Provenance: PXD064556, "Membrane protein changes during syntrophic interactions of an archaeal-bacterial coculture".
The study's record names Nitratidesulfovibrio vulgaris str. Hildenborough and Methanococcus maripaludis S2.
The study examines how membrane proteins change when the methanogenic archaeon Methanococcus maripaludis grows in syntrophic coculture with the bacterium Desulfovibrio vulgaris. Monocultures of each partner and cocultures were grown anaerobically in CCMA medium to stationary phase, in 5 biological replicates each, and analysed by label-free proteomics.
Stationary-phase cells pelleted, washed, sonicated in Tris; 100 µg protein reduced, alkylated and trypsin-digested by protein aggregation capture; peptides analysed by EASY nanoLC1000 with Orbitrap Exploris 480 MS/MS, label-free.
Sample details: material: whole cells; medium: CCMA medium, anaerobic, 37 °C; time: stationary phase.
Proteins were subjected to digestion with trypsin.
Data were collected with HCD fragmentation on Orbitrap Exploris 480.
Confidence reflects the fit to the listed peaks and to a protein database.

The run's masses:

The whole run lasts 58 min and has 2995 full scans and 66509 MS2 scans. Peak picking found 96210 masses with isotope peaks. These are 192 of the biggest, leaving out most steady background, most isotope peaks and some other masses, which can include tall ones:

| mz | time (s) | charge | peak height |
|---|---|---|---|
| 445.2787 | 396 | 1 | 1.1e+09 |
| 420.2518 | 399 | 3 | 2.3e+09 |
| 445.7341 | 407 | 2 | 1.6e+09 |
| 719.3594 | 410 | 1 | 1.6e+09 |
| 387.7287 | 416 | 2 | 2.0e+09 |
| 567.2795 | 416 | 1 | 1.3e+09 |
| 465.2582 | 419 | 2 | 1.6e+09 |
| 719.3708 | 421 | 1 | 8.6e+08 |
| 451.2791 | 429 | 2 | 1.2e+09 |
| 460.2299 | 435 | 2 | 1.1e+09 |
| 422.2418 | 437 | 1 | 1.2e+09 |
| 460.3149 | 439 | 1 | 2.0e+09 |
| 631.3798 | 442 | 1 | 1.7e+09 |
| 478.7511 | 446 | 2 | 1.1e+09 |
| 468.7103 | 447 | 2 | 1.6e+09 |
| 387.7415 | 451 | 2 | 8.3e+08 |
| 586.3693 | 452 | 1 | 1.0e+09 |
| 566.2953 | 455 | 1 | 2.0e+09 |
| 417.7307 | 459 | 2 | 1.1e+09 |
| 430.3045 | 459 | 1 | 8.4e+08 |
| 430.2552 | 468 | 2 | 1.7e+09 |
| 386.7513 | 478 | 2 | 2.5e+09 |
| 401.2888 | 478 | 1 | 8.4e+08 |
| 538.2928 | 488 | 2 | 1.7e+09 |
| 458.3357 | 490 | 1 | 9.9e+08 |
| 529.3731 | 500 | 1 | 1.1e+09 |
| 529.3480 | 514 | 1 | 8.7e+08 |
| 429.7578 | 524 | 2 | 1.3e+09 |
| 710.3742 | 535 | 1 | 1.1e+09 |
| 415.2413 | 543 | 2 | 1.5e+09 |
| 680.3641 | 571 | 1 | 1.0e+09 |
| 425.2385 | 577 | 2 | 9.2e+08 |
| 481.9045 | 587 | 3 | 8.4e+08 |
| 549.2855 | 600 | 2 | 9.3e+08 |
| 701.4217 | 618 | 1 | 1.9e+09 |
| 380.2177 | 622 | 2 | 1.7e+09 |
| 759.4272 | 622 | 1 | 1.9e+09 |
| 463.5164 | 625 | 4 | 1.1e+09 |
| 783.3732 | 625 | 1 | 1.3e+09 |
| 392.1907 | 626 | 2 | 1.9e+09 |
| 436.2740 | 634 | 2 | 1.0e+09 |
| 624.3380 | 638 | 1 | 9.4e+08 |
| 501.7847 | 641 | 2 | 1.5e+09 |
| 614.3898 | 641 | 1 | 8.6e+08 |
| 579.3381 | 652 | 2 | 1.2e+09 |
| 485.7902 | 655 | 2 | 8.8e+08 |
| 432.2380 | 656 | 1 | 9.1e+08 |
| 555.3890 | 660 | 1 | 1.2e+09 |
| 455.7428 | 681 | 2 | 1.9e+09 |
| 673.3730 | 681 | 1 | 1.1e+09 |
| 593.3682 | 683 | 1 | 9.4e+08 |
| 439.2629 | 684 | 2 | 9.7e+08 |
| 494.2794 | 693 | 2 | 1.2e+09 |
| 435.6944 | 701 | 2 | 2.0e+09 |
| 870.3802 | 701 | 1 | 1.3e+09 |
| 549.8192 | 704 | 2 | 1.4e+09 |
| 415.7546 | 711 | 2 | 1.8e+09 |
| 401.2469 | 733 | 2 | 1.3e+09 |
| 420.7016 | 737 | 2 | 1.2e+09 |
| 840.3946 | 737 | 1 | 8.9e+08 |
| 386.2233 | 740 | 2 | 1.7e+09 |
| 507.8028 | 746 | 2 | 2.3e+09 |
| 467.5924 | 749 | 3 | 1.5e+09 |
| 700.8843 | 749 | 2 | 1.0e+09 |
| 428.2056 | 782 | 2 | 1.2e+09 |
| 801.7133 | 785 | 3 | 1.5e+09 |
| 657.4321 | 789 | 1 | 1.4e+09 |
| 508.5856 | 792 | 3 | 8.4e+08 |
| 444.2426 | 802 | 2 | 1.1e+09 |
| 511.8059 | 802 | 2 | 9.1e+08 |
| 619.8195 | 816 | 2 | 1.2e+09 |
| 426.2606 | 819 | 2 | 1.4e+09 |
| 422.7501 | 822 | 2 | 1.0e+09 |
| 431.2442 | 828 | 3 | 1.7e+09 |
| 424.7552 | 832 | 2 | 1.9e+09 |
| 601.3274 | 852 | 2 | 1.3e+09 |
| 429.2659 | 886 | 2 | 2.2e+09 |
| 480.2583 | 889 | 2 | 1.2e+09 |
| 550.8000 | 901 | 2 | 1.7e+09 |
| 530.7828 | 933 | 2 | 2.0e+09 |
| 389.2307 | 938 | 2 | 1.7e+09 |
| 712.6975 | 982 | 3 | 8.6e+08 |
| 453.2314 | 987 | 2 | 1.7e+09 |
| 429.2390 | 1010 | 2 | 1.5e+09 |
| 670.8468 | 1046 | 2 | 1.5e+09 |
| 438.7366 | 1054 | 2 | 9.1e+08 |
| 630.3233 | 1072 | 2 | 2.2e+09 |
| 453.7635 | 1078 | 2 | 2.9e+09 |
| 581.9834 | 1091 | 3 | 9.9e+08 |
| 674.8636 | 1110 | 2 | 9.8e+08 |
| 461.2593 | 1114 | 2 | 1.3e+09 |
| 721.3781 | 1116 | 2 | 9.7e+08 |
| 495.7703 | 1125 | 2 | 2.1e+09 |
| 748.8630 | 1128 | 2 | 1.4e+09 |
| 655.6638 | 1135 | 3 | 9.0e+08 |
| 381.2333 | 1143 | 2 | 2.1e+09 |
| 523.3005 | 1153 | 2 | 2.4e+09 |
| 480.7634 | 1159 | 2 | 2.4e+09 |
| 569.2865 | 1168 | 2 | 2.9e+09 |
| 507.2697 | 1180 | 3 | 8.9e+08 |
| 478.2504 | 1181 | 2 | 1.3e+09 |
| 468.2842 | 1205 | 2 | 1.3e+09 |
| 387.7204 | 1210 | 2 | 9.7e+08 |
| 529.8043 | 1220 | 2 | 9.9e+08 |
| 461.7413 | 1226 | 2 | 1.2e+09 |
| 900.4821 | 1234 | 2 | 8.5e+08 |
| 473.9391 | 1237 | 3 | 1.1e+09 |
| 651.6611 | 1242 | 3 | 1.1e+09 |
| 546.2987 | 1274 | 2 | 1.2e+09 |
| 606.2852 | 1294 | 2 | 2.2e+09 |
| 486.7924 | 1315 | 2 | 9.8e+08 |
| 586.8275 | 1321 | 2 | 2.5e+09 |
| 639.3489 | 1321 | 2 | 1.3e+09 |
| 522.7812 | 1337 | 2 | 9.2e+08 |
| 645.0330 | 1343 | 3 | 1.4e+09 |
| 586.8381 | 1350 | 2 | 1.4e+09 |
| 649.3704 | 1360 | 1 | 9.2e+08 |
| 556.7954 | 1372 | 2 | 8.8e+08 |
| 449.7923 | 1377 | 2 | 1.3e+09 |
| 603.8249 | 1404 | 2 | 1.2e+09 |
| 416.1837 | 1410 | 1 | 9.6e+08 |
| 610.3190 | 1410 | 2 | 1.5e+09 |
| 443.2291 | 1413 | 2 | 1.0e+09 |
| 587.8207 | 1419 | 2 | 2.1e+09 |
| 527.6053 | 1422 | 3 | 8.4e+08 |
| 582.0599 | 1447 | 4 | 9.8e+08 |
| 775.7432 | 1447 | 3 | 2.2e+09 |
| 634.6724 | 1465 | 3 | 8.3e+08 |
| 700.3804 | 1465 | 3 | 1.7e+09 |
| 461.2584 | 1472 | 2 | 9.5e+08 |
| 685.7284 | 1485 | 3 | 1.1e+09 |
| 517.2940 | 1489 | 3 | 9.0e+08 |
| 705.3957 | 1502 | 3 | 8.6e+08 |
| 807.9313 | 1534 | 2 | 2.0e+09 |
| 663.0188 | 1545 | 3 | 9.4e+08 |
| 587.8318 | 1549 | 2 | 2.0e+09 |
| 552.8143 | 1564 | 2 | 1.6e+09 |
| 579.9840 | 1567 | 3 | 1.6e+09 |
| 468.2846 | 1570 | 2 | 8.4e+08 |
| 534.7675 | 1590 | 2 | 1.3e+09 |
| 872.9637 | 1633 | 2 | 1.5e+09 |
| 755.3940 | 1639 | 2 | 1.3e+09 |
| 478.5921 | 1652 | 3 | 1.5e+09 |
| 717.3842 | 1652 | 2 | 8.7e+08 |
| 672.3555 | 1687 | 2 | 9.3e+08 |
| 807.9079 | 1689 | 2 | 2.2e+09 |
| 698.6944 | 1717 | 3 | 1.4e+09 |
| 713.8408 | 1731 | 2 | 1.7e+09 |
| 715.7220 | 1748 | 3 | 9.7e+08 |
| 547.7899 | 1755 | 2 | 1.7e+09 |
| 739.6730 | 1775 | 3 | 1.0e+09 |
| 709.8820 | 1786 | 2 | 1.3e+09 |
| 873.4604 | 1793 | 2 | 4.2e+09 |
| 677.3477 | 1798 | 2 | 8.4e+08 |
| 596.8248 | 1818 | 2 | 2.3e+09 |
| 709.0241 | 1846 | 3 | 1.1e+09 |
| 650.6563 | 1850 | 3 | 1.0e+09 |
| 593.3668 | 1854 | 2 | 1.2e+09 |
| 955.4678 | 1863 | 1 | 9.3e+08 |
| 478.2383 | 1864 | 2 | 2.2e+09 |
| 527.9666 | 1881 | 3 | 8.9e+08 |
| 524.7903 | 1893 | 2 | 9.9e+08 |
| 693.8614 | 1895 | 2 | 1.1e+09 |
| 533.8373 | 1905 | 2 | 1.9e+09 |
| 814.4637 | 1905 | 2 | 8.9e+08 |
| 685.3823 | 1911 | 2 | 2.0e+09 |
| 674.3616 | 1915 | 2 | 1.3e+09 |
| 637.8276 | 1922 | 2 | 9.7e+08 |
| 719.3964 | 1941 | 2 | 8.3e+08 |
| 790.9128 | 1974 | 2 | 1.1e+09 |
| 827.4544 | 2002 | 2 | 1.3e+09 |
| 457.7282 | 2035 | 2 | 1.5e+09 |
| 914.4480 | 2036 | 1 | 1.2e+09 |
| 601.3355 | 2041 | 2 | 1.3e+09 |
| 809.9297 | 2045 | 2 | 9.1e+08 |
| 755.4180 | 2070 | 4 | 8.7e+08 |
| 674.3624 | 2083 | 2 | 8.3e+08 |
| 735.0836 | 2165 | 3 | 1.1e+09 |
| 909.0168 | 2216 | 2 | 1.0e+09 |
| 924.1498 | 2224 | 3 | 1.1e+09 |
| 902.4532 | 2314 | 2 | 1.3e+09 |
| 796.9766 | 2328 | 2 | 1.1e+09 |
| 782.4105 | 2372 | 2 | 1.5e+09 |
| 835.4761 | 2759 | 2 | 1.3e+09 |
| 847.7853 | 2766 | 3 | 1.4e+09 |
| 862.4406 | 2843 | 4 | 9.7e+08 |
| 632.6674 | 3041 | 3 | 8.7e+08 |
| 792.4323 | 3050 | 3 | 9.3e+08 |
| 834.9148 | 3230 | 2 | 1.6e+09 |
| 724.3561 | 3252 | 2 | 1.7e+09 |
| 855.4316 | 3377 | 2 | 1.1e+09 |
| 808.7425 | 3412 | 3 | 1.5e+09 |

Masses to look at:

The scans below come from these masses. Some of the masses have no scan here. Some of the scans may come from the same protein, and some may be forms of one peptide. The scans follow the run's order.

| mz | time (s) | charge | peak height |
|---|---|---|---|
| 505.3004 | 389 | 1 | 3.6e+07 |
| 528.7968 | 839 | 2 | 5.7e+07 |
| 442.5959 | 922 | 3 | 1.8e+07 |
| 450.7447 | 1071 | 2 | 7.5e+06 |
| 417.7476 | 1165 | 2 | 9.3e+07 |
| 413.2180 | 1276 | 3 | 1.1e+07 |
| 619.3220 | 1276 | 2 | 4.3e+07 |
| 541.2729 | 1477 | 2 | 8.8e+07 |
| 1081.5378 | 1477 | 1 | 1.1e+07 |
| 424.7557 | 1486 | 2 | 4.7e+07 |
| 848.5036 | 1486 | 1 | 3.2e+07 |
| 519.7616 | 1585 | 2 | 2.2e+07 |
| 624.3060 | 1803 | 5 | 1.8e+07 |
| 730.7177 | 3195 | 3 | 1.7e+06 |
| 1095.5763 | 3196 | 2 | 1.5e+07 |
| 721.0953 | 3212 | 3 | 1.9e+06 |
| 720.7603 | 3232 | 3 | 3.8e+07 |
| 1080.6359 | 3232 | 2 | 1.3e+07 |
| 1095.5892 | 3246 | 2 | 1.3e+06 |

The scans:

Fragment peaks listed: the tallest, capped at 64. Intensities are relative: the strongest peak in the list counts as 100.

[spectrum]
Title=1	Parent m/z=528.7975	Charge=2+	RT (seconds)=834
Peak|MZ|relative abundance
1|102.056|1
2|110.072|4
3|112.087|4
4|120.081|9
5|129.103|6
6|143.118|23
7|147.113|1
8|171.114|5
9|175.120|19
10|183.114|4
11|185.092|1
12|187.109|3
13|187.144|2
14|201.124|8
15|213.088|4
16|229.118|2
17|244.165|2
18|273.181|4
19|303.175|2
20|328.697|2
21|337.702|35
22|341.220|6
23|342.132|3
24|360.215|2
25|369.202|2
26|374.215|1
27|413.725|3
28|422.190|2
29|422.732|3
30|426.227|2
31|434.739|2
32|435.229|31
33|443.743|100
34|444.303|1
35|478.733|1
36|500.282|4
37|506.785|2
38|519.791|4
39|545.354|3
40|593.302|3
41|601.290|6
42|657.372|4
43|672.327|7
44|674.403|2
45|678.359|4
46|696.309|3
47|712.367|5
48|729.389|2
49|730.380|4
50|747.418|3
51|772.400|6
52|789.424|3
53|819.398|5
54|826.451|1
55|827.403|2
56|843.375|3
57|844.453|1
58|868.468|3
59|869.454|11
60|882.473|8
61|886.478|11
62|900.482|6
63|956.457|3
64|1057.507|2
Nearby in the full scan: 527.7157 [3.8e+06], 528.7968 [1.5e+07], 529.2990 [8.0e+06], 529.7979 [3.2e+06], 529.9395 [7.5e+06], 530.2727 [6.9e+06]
Interpretation: GLPDETLRR, 0.99
What each peak is:
  102.056 immonium E
  112.087 immonium R-NH3
  143.118 a2
  171.114 b2
  175.120 y1
  185.092 internal-PD-CO
  213.088 internal-PD
  273.181 y4++
  328.697 y5-H2O++
  337.702 y5++
  342.132 internal-PDE
  434.739 y7-H2O++
  435.229 y7-NH3++
  443.743 y7++
  444.303 y3
  500.282 y8++
  519.791 precursor-H2O++
  545.354 y4
  657.372 y5-NH3
  674.403 y5
  712.367 internal-PDETLR
  772.400 y6-NH3
  789.424 y6
  868.468 y7-H2O
  869.454 y7-NH3
  882.473 b8
  886.478 y7
Probable second peptide in the scan: EVGIKTHFATMGHR, 3+, precursor 528.61. Ions: b2 229.118, y3 369.202, y5 601.290, y6 672.327, y7 819.398, y8 956.457, y9 1057.507

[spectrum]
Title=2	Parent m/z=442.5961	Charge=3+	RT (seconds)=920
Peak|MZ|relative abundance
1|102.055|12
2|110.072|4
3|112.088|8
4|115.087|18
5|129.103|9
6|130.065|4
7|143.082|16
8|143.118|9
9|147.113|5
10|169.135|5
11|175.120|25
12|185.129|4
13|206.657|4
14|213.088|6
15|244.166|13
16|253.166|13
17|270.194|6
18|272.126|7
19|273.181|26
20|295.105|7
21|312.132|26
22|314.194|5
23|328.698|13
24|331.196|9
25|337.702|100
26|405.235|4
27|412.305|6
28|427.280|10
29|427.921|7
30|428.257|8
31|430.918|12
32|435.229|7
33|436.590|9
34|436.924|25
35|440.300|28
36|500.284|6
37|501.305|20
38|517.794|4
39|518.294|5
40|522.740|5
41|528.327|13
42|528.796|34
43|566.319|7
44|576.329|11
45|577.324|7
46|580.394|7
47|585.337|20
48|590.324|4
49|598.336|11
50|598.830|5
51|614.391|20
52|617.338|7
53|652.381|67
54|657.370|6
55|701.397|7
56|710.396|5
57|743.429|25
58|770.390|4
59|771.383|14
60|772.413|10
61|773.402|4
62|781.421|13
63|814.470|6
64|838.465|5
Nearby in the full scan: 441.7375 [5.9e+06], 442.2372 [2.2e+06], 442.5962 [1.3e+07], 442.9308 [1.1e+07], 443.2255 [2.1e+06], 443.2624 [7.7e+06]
Relative to scan 1, this peptide measures about 269.19 Da heavier. Recurring here: scan 1's y1, y4++, y5++ and y8++. Shifted by that mass: that scan's b2 to 440.300 (b4 here).
Interpretation: LRGLPDETLRR, 0.99
What each peak is:
  102.055 immonium E
  112.088 immonium R-NH3
  175.120 y1
  213.088 internal-PD
  253.166 b2-NH3
  270.194 b2
  273.181 y4++
  314.194 y2-NH3
  328.698 y5-H2O++
  337.702 y5++
  412.305 a4
  427.280 y3-NH3
  435.229 y7-NH3++
  436.590 precursor-H2O+++
  436.924 precursor-NH3+++
  440.300 b4
  500.284 y8++
  528.327 y4-NH3
  528.796 y9++
  576.329 b10++
  598.336 y10-NH3++
  652.381 b6
  657.370 y5-NH3
  781.421 b7

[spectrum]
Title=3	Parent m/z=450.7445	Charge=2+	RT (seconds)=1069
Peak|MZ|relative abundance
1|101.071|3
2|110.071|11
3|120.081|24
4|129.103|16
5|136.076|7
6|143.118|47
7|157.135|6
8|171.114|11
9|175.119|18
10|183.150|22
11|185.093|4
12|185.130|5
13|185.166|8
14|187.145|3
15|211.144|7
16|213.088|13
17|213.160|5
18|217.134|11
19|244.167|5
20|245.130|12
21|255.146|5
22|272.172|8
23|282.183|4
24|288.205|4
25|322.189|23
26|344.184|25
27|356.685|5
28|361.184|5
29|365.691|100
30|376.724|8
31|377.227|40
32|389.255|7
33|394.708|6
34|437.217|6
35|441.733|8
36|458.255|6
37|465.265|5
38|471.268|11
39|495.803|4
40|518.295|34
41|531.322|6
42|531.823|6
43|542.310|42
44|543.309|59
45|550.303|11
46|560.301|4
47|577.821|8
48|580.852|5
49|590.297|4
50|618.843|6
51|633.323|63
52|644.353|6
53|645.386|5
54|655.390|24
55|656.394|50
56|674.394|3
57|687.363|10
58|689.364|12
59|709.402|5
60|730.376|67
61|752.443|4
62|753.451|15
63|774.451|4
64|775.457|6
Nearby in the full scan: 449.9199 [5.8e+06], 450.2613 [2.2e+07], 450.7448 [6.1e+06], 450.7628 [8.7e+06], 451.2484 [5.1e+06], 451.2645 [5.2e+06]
Relative to scan 1, this peptide measures about 156.11 Da lighter. Shared peaks include that scan's b2 and y1. Shifted by that mass: scan 1's y3 to 288.205 (y2 here), y4 to 389.255 (y3 here), y5 to 518.295 (y4 here), y6 to 633.323 (y5 here), y7 to 730.376 (y6 here).
Interpretation: GLPDETLR, 0.99
What each peak is:
  143.118 a2
  171.114 b2
  175.119 y1
  288.205 y2
  344.184 internal-ETL
  356.685 y6-H2O++
  365.691 y6++
  389.255 y3
  518.295 y4
  633.323 y5
  730.376 y6
Probable second peptide in the scan: FPIAAQPR, 2+, precursor 450.26. Ions: b2 245.130, y2 272.172, y4 471.268, y5 542.310, y6 655.390, y7 752.443

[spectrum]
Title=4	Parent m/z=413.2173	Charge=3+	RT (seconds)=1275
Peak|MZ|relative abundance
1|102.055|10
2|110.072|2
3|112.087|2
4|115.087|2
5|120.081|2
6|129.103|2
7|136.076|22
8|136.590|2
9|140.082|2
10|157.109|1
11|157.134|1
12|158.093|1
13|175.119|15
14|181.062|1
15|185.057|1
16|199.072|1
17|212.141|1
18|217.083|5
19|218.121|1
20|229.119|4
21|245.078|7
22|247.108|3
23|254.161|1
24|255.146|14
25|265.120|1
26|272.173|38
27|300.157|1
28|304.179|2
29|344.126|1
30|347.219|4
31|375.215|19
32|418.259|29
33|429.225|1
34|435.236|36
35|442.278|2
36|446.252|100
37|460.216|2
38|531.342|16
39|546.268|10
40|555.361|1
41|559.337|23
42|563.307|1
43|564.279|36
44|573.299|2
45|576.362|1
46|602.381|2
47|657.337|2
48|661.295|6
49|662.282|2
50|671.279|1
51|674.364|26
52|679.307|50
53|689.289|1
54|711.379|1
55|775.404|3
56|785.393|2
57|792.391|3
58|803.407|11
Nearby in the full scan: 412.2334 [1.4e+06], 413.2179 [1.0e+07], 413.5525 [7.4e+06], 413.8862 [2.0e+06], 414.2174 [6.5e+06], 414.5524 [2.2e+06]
Interpretation: RFAALDEYPR, 0.99
What each peak is:
  102.055 immonium E
  112.087 immonium R-NH3
  120.081 immonium F
  136.076 immonium Y
  136.590 y2++
  157.109 y1-H2O
  158.093 y1-NH3
  175.119 y1
  217.083 internal-DE-CO
  218.121 y3++
  229.119 internal-LD
  245.078 internal-DE
  254.161 y2-H2O
  255.146 y2-NH3
  272.173 y2
  300.157 internal-ALD
  304.179 b2
  347.219 a3
  375.215 b3
  418.259 a4
  429.225 b4-NH3
  435.236 y3
  446.252 b4
  531.342 a5
  546.268 y4-H2O
  559.337 b5
  564.279 y4
  657.337 b6-NH3
  661.295 y5-H2O
  662.282 y5-NH3
  674.364 b6
  679.307 y5
  785.393 b7-H2O
  792.391 y6
  803.407 b7

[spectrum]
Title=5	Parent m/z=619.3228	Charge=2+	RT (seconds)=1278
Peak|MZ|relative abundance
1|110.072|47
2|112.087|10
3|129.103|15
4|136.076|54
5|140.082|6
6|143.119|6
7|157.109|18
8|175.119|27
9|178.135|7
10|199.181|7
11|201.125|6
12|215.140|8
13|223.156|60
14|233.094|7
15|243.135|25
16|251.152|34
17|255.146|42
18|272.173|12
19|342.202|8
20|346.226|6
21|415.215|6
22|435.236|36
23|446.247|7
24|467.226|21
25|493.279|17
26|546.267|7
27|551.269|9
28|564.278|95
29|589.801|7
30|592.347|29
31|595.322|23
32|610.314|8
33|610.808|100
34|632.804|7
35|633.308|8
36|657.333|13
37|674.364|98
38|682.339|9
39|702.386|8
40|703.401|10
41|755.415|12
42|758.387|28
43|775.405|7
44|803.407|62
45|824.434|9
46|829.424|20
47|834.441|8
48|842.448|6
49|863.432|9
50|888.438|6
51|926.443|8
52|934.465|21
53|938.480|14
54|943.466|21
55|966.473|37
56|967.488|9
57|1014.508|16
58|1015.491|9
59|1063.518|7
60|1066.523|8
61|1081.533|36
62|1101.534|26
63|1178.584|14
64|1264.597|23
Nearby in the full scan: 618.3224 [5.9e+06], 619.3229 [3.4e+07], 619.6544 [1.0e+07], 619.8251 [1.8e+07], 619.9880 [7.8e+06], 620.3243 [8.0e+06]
The same neutral mass as scan 4, at another charge and at about the same time. The peaks in common include that scan's b4, b6, b7, y1, y2, y3 and y4.
Interpretation: RFAALDEYPR, 0.99
What each peak is:
  112.087 immonium R-NH3
  136.076 immonium Y
  157.109 y1-H2O
  175.119 y1
  255.146 y2-NH3
  272.173 y2
  435.236 y3
  446.247 b4
  546.267 y4-H2O
  564.278 y4
  610.314 precursor-H2O++
  610.808 precursor-NH3++
  657.333 b6-NH3
  674.364 b6
  803.407 b7
  863.432 y7
  934.465 y8
  938.480 a8
  966.473 b8
  1063.518 b9
  1081.533 y9
Probable second peptide in the scan: HIIEVYSANAYKYER, 3+, precursor 619.32. Ions: b2 251.152, y3 467.226, b4 493.279, b5 592.347, y4 595.322, b6 755.415, y5 758.387, y6 829.424, b7 842.448, y7 943.466, y8 1014.508, y9 1101.534, y10 1264.597

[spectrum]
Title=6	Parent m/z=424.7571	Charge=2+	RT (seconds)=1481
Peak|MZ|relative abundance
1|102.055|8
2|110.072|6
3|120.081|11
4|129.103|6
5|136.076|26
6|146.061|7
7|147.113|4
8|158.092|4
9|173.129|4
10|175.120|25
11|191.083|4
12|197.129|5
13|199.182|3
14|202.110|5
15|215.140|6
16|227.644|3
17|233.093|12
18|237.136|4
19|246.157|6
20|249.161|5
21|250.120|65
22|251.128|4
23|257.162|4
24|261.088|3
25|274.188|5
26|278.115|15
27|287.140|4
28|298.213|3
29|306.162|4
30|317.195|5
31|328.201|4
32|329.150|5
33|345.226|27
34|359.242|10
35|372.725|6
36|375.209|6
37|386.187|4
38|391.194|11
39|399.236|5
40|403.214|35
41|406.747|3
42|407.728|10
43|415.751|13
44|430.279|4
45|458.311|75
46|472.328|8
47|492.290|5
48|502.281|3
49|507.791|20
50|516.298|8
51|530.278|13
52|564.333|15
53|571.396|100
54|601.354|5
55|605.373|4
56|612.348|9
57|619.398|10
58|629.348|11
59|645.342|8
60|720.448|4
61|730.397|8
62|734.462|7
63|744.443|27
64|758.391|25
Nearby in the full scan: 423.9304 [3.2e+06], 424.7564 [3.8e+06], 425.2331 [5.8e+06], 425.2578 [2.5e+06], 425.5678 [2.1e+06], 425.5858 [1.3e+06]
Interpretation: NYLLAVR, 0.99
What each peak is:
  136.076 immonium Y
  158.092 y1-NH3
  175.120 y1
  250.120 a2
  257.162 y2-NH3
  261.088 b2-NH3
  274.188 y2
  278.115 b2
  298.213 internal-LLA
  328.201 y3-NH3
  345.226 y3
  415.751 precursor-H2O++
  458.311 y4
  571.396 y5
  734.462 y6

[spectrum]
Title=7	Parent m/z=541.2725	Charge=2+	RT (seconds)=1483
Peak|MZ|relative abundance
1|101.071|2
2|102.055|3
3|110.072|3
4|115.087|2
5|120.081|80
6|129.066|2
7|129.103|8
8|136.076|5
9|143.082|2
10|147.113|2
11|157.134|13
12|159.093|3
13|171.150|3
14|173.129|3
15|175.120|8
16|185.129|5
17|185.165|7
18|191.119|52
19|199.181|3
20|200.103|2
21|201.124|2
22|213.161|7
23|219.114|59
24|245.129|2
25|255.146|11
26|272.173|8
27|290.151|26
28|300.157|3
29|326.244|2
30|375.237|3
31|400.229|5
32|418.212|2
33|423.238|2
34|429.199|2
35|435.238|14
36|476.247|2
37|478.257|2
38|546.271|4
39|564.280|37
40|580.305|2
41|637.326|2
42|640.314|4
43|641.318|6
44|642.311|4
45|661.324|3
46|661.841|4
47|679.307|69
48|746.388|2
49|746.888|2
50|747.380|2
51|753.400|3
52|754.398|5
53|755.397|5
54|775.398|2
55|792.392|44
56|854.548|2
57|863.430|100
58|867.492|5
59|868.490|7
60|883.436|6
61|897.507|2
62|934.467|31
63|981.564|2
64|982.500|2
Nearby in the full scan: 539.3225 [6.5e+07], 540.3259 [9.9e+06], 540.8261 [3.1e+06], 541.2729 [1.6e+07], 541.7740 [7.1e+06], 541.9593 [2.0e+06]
Relative to scan 4, the neutral mass is about 156.10 Da lighter. The peaks in common include scan 4's y1, y2, y3, y4, y5 and y6. Shifted by that mass: scan 4's b3 to 219.114 (b2 here), b4 to 290.151 (b3 here).
Interpretation: FAALDEYPR, 0.99
What each peak is:
  102.055 immonium E
  115.087 internal-AA-CO
  120.081 immonium F
  136.076 immonium Y
  143.082 internal-AA
  157.134 internal-AL-CO
  175.120 y1
  185.129 internal-AL
  191.119 a2
  219.114 b2
  255.146 y2-NH3
  272.173 y2
  290.151 b3
  300.157 internal-ALD
  418.212 y3-NH3
  429.199 internal-ALDE
  435.238 y3
  546.271 y4-H2O
  564.280 y4
  679.307 y5
  792.392 y6
  863.430 y7
  934.467 y8

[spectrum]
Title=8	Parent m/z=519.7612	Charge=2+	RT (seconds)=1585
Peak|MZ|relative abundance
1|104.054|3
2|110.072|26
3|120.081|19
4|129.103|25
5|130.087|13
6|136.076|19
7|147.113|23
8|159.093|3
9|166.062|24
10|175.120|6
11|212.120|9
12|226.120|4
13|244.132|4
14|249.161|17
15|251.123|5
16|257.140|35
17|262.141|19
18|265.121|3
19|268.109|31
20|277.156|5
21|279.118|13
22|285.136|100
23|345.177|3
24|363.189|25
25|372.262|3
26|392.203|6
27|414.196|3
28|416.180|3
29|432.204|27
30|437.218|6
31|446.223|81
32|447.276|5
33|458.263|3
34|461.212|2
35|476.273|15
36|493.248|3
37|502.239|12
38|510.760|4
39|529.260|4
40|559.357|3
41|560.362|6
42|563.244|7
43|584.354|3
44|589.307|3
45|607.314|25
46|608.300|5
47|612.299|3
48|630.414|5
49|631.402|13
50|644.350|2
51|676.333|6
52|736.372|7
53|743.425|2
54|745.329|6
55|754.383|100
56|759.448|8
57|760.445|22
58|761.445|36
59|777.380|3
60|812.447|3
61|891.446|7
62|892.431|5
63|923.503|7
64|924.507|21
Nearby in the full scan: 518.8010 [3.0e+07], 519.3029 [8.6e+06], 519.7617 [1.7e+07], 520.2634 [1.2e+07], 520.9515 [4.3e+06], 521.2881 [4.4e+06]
Interpretation: FHFMLTDK, 0.99
What each peak is:
  104.054 immonium M
  110.072 immonium H
  120.081 immonium F
  129.103 y1-H2O
  130.087 y1-NH3
  147.113 y1
  244.132 y2-H2O
  251.123 internal-FM-CO
  257.140 a2
  262.141 y2
  279.118 internal-FM
  285.136 b2
  345.177 y3-H2O
  363.189 y3
  392.203 internal-FML
  414.196 b3-H2O
  432.204 b3
  437.218 y7-H2O++
  446.223 y7++
  458.263 y4-H2O
  476.273 y4
  493.248 internal-FMLT
  510.760 precursor-H2O++
  529.260 internal-HFML
  563.244 b4
  589.307 y5-H2O
  607.314 y5
  676.333 b5
  736.372 y6-H2O
  754.383 y6
  777.380 b6
  891.446 y7

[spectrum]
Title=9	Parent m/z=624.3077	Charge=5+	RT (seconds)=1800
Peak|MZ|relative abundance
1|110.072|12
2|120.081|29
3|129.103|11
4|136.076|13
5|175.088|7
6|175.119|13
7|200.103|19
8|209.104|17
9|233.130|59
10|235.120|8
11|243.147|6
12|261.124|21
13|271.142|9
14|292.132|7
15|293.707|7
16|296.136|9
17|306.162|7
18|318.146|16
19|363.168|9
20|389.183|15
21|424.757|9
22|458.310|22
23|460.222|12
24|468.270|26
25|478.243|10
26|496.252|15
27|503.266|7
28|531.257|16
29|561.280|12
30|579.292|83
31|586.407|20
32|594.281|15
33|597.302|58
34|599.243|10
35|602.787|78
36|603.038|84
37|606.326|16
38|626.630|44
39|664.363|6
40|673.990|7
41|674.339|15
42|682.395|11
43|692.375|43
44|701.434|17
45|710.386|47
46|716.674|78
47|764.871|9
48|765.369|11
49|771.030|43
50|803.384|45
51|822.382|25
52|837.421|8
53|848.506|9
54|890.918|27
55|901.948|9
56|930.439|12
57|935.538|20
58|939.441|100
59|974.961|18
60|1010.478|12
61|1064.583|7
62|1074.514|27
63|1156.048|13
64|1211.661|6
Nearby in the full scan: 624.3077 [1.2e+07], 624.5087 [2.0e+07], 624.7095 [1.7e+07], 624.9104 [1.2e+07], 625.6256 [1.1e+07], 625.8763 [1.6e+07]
Interpretation: AHSSLTLPYGAAAPHDSDDFESFDKGIIR, 0.99
What each peak is:
  110.072 immonium H
  120.081 immonium F
  136.076 immonium Y
  175.119 y1
  200.103 internal-GAA
  209.104 b2
  233.130 internal-PY-CO
  235.120 internal-PH
  261.124 internal-PY
  271.142 internal-GAAA
  292.132 internal-YGA
  293.707 y5++
  296.136 b3
  318.146 internal-PYG
  363.168 internal-YGAA
  389.183 internal-PYGA
  424.757 y7++
  458.310 y4
  460.222 internal-PYGAA
  468.270 y8++
  478.243 b5-H2O
  496.252 b5
  531.257 internal-PYGAAA
  579.292 b6-H2O
  586.407 y5
  594.281 y15+++
  597.302 b6
  606.326 y10++
  626.630 y16+++
  673.990 y18+++
  682.395 a7
  692.375 b7-H2O
  701.434 y6
  710.386 b7
  716.674 y20+++
  764.871 y13++
  765.369 y13++ 13C
  771.030 y21+++
  803.384 y22+++
  822.382 y14++
  848.506 y7
  890.918 y15++
  930.439 y16-H2O++
  935.538 y8
  939.441 y16++
  974.961 y17++
  1010.478 y18++
  1064.583 y9
  1074.514 y20++
  1156.048 y21++
  1211.661 y10

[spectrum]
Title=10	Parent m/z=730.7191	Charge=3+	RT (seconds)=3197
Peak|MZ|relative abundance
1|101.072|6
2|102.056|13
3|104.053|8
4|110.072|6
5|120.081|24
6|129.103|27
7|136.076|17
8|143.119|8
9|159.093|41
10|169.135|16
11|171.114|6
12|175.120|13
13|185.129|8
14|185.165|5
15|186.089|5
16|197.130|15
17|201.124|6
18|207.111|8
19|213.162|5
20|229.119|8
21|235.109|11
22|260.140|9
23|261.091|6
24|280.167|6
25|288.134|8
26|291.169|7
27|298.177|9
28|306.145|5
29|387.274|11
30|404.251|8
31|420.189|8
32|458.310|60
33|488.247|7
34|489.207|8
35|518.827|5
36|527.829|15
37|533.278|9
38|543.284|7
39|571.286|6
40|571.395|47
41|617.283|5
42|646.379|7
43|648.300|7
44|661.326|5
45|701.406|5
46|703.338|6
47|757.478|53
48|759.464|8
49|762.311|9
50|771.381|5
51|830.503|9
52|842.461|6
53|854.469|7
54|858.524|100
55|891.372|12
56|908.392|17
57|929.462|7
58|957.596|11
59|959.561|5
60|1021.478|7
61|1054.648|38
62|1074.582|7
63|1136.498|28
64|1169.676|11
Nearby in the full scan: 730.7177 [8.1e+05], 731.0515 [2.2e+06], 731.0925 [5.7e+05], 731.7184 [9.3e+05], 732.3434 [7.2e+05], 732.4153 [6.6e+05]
Interpretation: YAANLDMEIDPVTWIAIVR, 0.99
What each peak is:
  102.056 immonium E
  104.053 immonium M
  136.076 immonium Y
  159.093 immonium W
  169.135 internal-PV-CO
  175.120 y1
  185.129 internal-IA
  185.165 internal-IV-CO
  186.089 internal-AN
  197.130 internal-PV
  201.124 internal-VT
  207.111 a2
  213.162 internal-IV
  229.119 internal-LD
  235.109 b2
  261.091 internal-ME
  280.167 internal-PVT-H2O
  288.134 b3-H2O
  298.177 internal-PVT
  306.145 b3
  387.274 y3
  420.189 b4
  458.310 y4
  489.207 internal-LDME
  518.827 y9-H2O++
  527.829 y9++
  533.278 b5
  571.395 y5
  648.300 b6
  757.478 y6
  762.311 b7-NH3
  858.524 y7
  891.372 b8-NH3
  908.392 b8
  957.596 y8
  1021.478 b9
  1054.648 y9
  1136.498 b10
  1169.676 y10

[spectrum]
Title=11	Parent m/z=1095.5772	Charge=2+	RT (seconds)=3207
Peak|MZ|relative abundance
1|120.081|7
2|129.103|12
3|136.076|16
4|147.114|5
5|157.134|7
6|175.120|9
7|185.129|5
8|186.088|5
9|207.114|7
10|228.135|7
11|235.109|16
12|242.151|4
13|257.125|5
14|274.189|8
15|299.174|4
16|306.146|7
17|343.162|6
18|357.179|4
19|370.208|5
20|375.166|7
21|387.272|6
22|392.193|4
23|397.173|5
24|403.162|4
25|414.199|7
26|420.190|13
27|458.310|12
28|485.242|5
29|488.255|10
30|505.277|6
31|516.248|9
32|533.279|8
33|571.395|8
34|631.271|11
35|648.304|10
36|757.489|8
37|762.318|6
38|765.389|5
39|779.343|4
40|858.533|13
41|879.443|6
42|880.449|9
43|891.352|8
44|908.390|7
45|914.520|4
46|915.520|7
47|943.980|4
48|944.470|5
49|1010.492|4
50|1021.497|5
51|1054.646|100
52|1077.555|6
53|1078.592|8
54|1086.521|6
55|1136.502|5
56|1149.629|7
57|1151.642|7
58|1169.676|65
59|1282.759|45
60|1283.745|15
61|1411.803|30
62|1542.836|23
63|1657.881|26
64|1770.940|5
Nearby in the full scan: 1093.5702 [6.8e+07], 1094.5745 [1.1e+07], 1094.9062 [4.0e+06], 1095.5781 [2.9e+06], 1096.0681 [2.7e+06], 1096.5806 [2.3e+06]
Same neutral mass as scan 10, in a different charge state and at about the same time. Recurring here: that scan's b10, y1, y3, y4, y5, y7, y9 and y10.
Interpretation: YAANLDMEIDPVTWIAIVR, 0.99
What each peak is:
  136.076 immonium Y
  157.134 internal-IA-CO
  175.120 y1
  185.129 internal-IA
  186.088 internal-AN
  207.114 a2
  228.135 internal-NL
  235.109 b2
  257.125 internal-AAN
  274.189 y2
  299.174 internal-ANL
  306.146 b3
  343.162 internal-NLD
  370.208 internal-AANL
  387.272 y3
  392.193 a4
  403.162 b4-NH3
  414.199 internal-ANLD
  420.190 b4
  458.310 y4
  505.277 a5
  516.248 b5-NH3
  533.279 b5
  571.395 y5
  631.271 b6-NH3
  648.304 b6
  762.318 b7-NH3
  779.343 b7
  858.533 y7
  891.352 b8-NH3
  908.390 b8
  1054.646 y9
  1136.502 b10
  1169.676 y10
  1282.759 y11
  1411.803 y12
  1542.836 y13
  1657.881 y14
  1770.940 y15

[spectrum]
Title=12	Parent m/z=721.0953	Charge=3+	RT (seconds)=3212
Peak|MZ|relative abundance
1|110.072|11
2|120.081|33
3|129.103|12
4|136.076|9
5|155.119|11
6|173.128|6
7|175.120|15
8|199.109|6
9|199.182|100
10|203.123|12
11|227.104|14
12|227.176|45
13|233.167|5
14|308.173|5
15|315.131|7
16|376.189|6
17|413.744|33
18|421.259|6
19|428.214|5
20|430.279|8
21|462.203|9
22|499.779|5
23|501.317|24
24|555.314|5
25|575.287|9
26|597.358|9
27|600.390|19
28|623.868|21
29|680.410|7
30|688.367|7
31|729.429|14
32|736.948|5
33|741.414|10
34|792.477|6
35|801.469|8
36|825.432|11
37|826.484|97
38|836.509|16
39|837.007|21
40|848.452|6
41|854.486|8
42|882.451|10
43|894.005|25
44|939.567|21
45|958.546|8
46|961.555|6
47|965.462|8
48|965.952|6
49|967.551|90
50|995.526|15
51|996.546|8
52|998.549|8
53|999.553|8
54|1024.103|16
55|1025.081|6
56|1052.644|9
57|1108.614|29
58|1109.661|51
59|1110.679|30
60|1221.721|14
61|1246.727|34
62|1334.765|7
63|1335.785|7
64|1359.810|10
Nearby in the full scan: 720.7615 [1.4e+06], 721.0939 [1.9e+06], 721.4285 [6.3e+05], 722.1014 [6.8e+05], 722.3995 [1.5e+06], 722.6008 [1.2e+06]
Interpretation: LLFDAQLLHGLLPEVAALAR with an M+1 precursor, 0.99
What each peak is:
  110.072 immonium H
  120.081 immonium F
  175.120 y1
  199.109 internal-PE-CO
  199.182 a2
  227.104 internal-PE
  227.176 b2
  308.173 internal-LHG
  315.131 internal-DAQ
  376.189 internal-LFD
  413.744 y8++
  421.259 internal-LLHG
  428.214 internal-DAQL
  430.279 y4
  462.203 internal-FDAQ
  501.317 y5
  600.390 y6
  623.868 y12++
  680.410 y13++
  688.367 b6
  729.429 y7
  736.948 y14++
  792.477 y15-NH3++
  826.484 y8
  836.509 y16++
  837.007 y16++ 13C
  894.005 y17++
  939.567 y9
  958.546 y18-H2O++
  967.551 y18++
  1024.103 y19++
  1052.644 y10
  1108.614 b10
  1109.661 y11
  1221.721 b11
  1246.727 y12
  1334.765 b12
  1359.810 y13

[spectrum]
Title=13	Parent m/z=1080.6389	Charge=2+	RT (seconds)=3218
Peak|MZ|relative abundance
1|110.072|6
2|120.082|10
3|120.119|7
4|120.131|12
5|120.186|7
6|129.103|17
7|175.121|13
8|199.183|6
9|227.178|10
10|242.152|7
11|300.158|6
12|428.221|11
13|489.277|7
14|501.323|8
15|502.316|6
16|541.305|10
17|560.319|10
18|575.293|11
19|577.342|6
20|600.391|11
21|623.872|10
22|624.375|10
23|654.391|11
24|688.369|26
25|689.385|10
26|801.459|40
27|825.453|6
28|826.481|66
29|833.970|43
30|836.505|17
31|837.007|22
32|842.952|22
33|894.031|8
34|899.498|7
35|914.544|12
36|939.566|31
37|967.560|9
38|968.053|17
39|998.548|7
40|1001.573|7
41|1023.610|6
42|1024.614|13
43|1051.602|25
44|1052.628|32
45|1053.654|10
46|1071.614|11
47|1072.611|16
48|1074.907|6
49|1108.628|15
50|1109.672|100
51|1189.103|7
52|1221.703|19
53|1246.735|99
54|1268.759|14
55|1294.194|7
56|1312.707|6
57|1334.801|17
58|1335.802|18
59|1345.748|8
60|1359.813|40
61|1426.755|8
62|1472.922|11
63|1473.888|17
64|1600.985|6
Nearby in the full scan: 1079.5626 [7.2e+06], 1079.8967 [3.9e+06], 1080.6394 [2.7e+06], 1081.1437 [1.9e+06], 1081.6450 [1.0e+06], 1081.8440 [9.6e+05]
Interpretation: LLFDAQLLHGLLPEVAALAR, 0.99
What each peak is:
  110.072 immonium H
  120.082 immonium F
  175.121 y1
  199.183 a2
  227.178 b2
  242.152 internal-QL
  300.158 internal-EVA
  428.221 internal-DAQL
  489.277 b4
  501.323 y5
  560.319 b5
  600.391 y6
  623.872 y12++
  624.375 y12++ 13C
  688.369 b6
  801.459 b7
  826.481 y8
  836.505 y16++
  837.007 y16++ 13C
  894.031 y17++
  914.544 b8
  939.566 y9
  967.560 y18++
  968.053 y18++ 13C
  1023.610 a9
  1051.602 b9
  1071.614 precursor-H2O++
  1108.628 b10
  1109.672 y11
  1221.703 b11
  1246.735 y12
  1334.801 b12
  1335.802 b12 13C
  1359.813 y13
  1472.922 y14
  1600.985 y15

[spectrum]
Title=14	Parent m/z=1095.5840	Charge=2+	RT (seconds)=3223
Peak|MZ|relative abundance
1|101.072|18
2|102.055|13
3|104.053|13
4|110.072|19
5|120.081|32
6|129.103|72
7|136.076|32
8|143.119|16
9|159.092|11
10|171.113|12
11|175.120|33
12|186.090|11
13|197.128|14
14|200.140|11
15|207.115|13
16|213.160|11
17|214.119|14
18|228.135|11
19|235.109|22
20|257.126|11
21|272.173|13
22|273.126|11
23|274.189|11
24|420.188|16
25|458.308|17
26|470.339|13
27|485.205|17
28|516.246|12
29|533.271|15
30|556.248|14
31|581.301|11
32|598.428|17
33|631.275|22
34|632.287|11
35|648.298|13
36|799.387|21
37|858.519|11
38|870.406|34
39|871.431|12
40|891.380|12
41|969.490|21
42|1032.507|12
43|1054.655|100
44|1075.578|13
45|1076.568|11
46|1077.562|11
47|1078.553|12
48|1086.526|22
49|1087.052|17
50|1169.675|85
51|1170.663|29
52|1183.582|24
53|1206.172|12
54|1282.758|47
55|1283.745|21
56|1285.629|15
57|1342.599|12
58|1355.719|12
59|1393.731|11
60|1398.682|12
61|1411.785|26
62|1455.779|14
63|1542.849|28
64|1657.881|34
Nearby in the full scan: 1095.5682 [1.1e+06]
The same precursor as scan 11 and at about the same time. Recurring here: that scan's y4, y7, y9, y10, y11, y12, y13 and y14.
Interpretation: YAANLDMEIDPVTWIAIVR, 0.90
What each peak is:
  102.055 immonium E
  104.053 immonium M
  136.076 immonium Y
  159.092 immonium W
  175.120 y1
  186.090 internal-AN
  197.128 internal-PV
  200.140 internal-NL-CO
  207.115 a2
  213.160 internal-IV
  228.135 internal-NL
  235.109 b2
  257.126 internal-AAN
  274.189 y2
  420.188 b4
  458.308 y4
  516.246 b5-NH3
  533.271 b5
  631.275 b6-NH3
  648.298 b6
  858.519 y7
  1054.655 y9
  1087.052 precursor-NH3++
  1169.675 y10
  1282.758 y11
  1411.785 y12
  1542.849 y13
  1657.881 y14

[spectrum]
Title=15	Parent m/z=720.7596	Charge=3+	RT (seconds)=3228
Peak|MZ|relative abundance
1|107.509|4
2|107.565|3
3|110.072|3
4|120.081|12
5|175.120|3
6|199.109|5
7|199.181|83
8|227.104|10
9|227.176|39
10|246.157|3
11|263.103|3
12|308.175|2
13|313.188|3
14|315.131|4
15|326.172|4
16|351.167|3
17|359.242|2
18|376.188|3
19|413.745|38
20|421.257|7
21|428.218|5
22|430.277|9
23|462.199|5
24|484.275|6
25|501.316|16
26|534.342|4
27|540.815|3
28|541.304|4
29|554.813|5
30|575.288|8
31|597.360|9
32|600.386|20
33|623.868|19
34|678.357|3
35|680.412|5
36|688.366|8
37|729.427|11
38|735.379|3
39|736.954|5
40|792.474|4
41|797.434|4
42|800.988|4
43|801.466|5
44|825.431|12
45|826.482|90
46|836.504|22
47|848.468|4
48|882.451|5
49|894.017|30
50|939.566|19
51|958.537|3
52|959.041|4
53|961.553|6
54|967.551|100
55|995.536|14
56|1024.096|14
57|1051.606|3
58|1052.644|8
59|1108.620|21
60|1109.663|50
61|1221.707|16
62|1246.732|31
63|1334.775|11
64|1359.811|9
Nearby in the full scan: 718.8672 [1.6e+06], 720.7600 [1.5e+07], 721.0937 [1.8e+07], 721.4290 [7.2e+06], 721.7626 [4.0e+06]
Same neutral mass as scan 13, in a different charge state and at about the same time. Shared peaks include that scan's y9, y11, y12, y12++, y13, y16++, y17++ and y18++.
Interpretation: LLFDAQLLHGLLPEVAALAR, 0.99
What each peak is:
  110.072 immonium H
  120.081 immonium F
  175.120 y1
  199.109 internal-PE-CO
  199.181 a2
  227.104 internal-PE
  227.176 b2
  246.157 y2
  263.103 internal-FD
  308.175 internal-LHG
  313.188 internal-AQL
  315.131 internal-DAQ
  326.172 internal-PEV
  359.242 y3
  376.188 internal-LFD
  413.745 y8++
  421.257 internal-LLHG
  428.218 internal-DAQL
  430.277 y4
  462.199 internal-FDAQ
  501.316 y5
  554.813 b10++
  600.386 y6
  623.868 y12++
  680.412 y13++
  688.366 b6
  729.427 y7
  736.954 y14++
  792.474 y15-NH3++
  800.988 y15++
  826.482 y8
  836.504 y16++
  894.017 y17++
  939.566 y9
  958.537 y18-H2O++
  959.041 y18-NH3++
  967.551 y18++
  1024.096 y19++
  1051.606 b9
  1052.644 y10
  1108.620 b10
  1109.663 y11
  1221.707 b11
  1246.732 y12
  1359.811 y13

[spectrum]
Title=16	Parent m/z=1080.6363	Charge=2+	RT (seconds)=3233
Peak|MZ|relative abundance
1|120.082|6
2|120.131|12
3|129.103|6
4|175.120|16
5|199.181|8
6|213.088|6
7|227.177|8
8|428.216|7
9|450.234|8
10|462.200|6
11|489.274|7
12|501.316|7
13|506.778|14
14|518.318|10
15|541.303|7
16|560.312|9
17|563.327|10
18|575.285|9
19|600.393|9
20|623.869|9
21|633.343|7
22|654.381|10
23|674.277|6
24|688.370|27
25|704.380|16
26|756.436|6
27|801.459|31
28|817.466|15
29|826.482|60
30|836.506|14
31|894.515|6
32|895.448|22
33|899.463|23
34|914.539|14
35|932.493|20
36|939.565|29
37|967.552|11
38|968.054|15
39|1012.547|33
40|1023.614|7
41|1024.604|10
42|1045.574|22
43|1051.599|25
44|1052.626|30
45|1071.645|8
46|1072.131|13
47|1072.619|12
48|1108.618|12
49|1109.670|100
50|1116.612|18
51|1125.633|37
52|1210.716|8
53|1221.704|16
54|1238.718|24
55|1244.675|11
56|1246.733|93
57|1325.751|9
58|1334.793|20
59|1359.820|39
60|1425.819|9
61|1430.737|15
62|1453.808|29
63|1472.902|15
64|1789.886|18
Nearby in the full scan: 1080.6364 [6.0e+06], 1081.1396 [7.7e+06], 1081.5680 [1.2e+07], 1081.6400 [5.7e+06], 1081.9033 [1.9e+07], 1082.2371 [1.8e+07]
Same neutral mass as scan 15, in a different charge state and at about the same time. The peaks in common include that scan's y8, y9, y11, y12, y12++, y13, y16++ and y18++.
Interpretation: LLFDAQLLHGLLPEVAALAR, 0.99
What each peak is:
  120.082 immonium F
  175.120 y1
  199.181 a2
  227.177 b2
  428.216 internal-DAQL
  462.200 internal-FDAQ
  489.274 b4
  501.316 y5
  518.318 y10-NH3++
  560.312 b5
  623.869 y12++
  688.370 b6
  801.459 b7
  826.482 y8
  836.506 y16++
  914.539 b8
  939.565 y9
  967.552 y18++
  968.054 y18++ 13C
  1051.599 b9
  1072.131 precursor-NH3++
  1108.618 b10
  1109.670 y11
  1221.704 b11
  1246.733 y12
  1334.793 b12
  1359.820 y13
  1472.902 y14
Probable second peptide in the scan: RLGVNTEELLISQPDFGEQALDIADMLVR, 3+, precursor 1081.57. Ions: y5 633.343, y6 704.380, y7 817.466, b8 899.463, y8 932.493, b9 1012.547, y9 1045.574, y10 1116.612, b10 1125.633, b11 1238.718, y11 1244.675, b12 1325.751, y13 1430.737, b13 1453.808, y16 1789.886

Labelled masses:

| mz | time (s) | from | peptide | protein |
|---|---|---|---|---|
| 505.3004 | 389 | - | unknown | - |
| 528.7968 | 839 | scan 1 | GLPDETLRR | HD domain protein (Q727F2) |
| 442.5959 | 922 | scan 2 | LRGLPDETLRR | HD domain protein (Q727F2) |
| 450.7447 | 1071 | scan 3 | GLPDETLR | HD domain protein (Q727F2) |
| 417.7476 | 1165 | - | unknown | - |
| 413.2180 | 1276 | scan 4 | RFAALDEYPR | HD domain protein (Q727F2) |
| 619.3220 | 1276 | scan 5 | RFAALDEYPR | HD domain protein (Q727F2) |
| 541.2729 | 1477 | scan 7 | FAALDEYPR | HD domain protein (Q727F2) |
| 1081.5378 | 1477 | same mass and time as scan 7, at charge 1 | FAALDEYPR | HD domain protein (Q727F2) |
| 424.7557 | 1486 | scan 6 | NYLLAVR | HD domain protein (Q727F2) |
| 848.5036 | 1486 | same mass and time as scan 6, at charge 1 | NYLLAVR | HD domain protein (Q727F2) |
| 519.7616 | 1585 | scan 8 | FHFMLTDK | HD domain protein (Q727F2) |
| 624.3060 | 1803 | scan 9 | AHSSLTLPYGAAAPHDSDDFESFDKGIIR | HD domain protein (Q727F2) |
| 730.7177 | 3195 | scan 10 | YAANLDMEIDPVTWIAIVR | HD domain protein (Q727F2) |
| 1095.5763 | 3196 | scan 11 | YAANLDMEIDPVTWIAIVR | HD domain protein (Q727F2) |
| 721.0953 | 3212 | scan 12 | LLFDAQLLHGLLPEVAALAR with an M+1 precursor | HD domain protein (Q727F2) |
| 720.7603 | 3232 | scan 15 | LLFDAQLLHGLLPEVAALAR | HD domain protein (Q727F2) |
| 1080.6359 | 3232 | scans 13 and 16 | LLFDAQLLHGLLPEVAALAR | HD domain protein (Q727F2) |
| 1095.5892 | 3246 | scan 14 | YAANLDMEIDPVTWIAIVR | HD domain protein (Q727F2) |

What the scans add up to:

- Scans 1, 2, 3, 4, 5, 6, 7, 8, 9, 10, 11, 12, 13, 14, 15 and 16: 10 peptides of HD domain protein (DVU_2903, Q727F2, Nitratidesulfovibrio vulgaris). These scans cover residues 113-159, 163-181, 213-232, 330-337 and 341-350 of its 442 residues.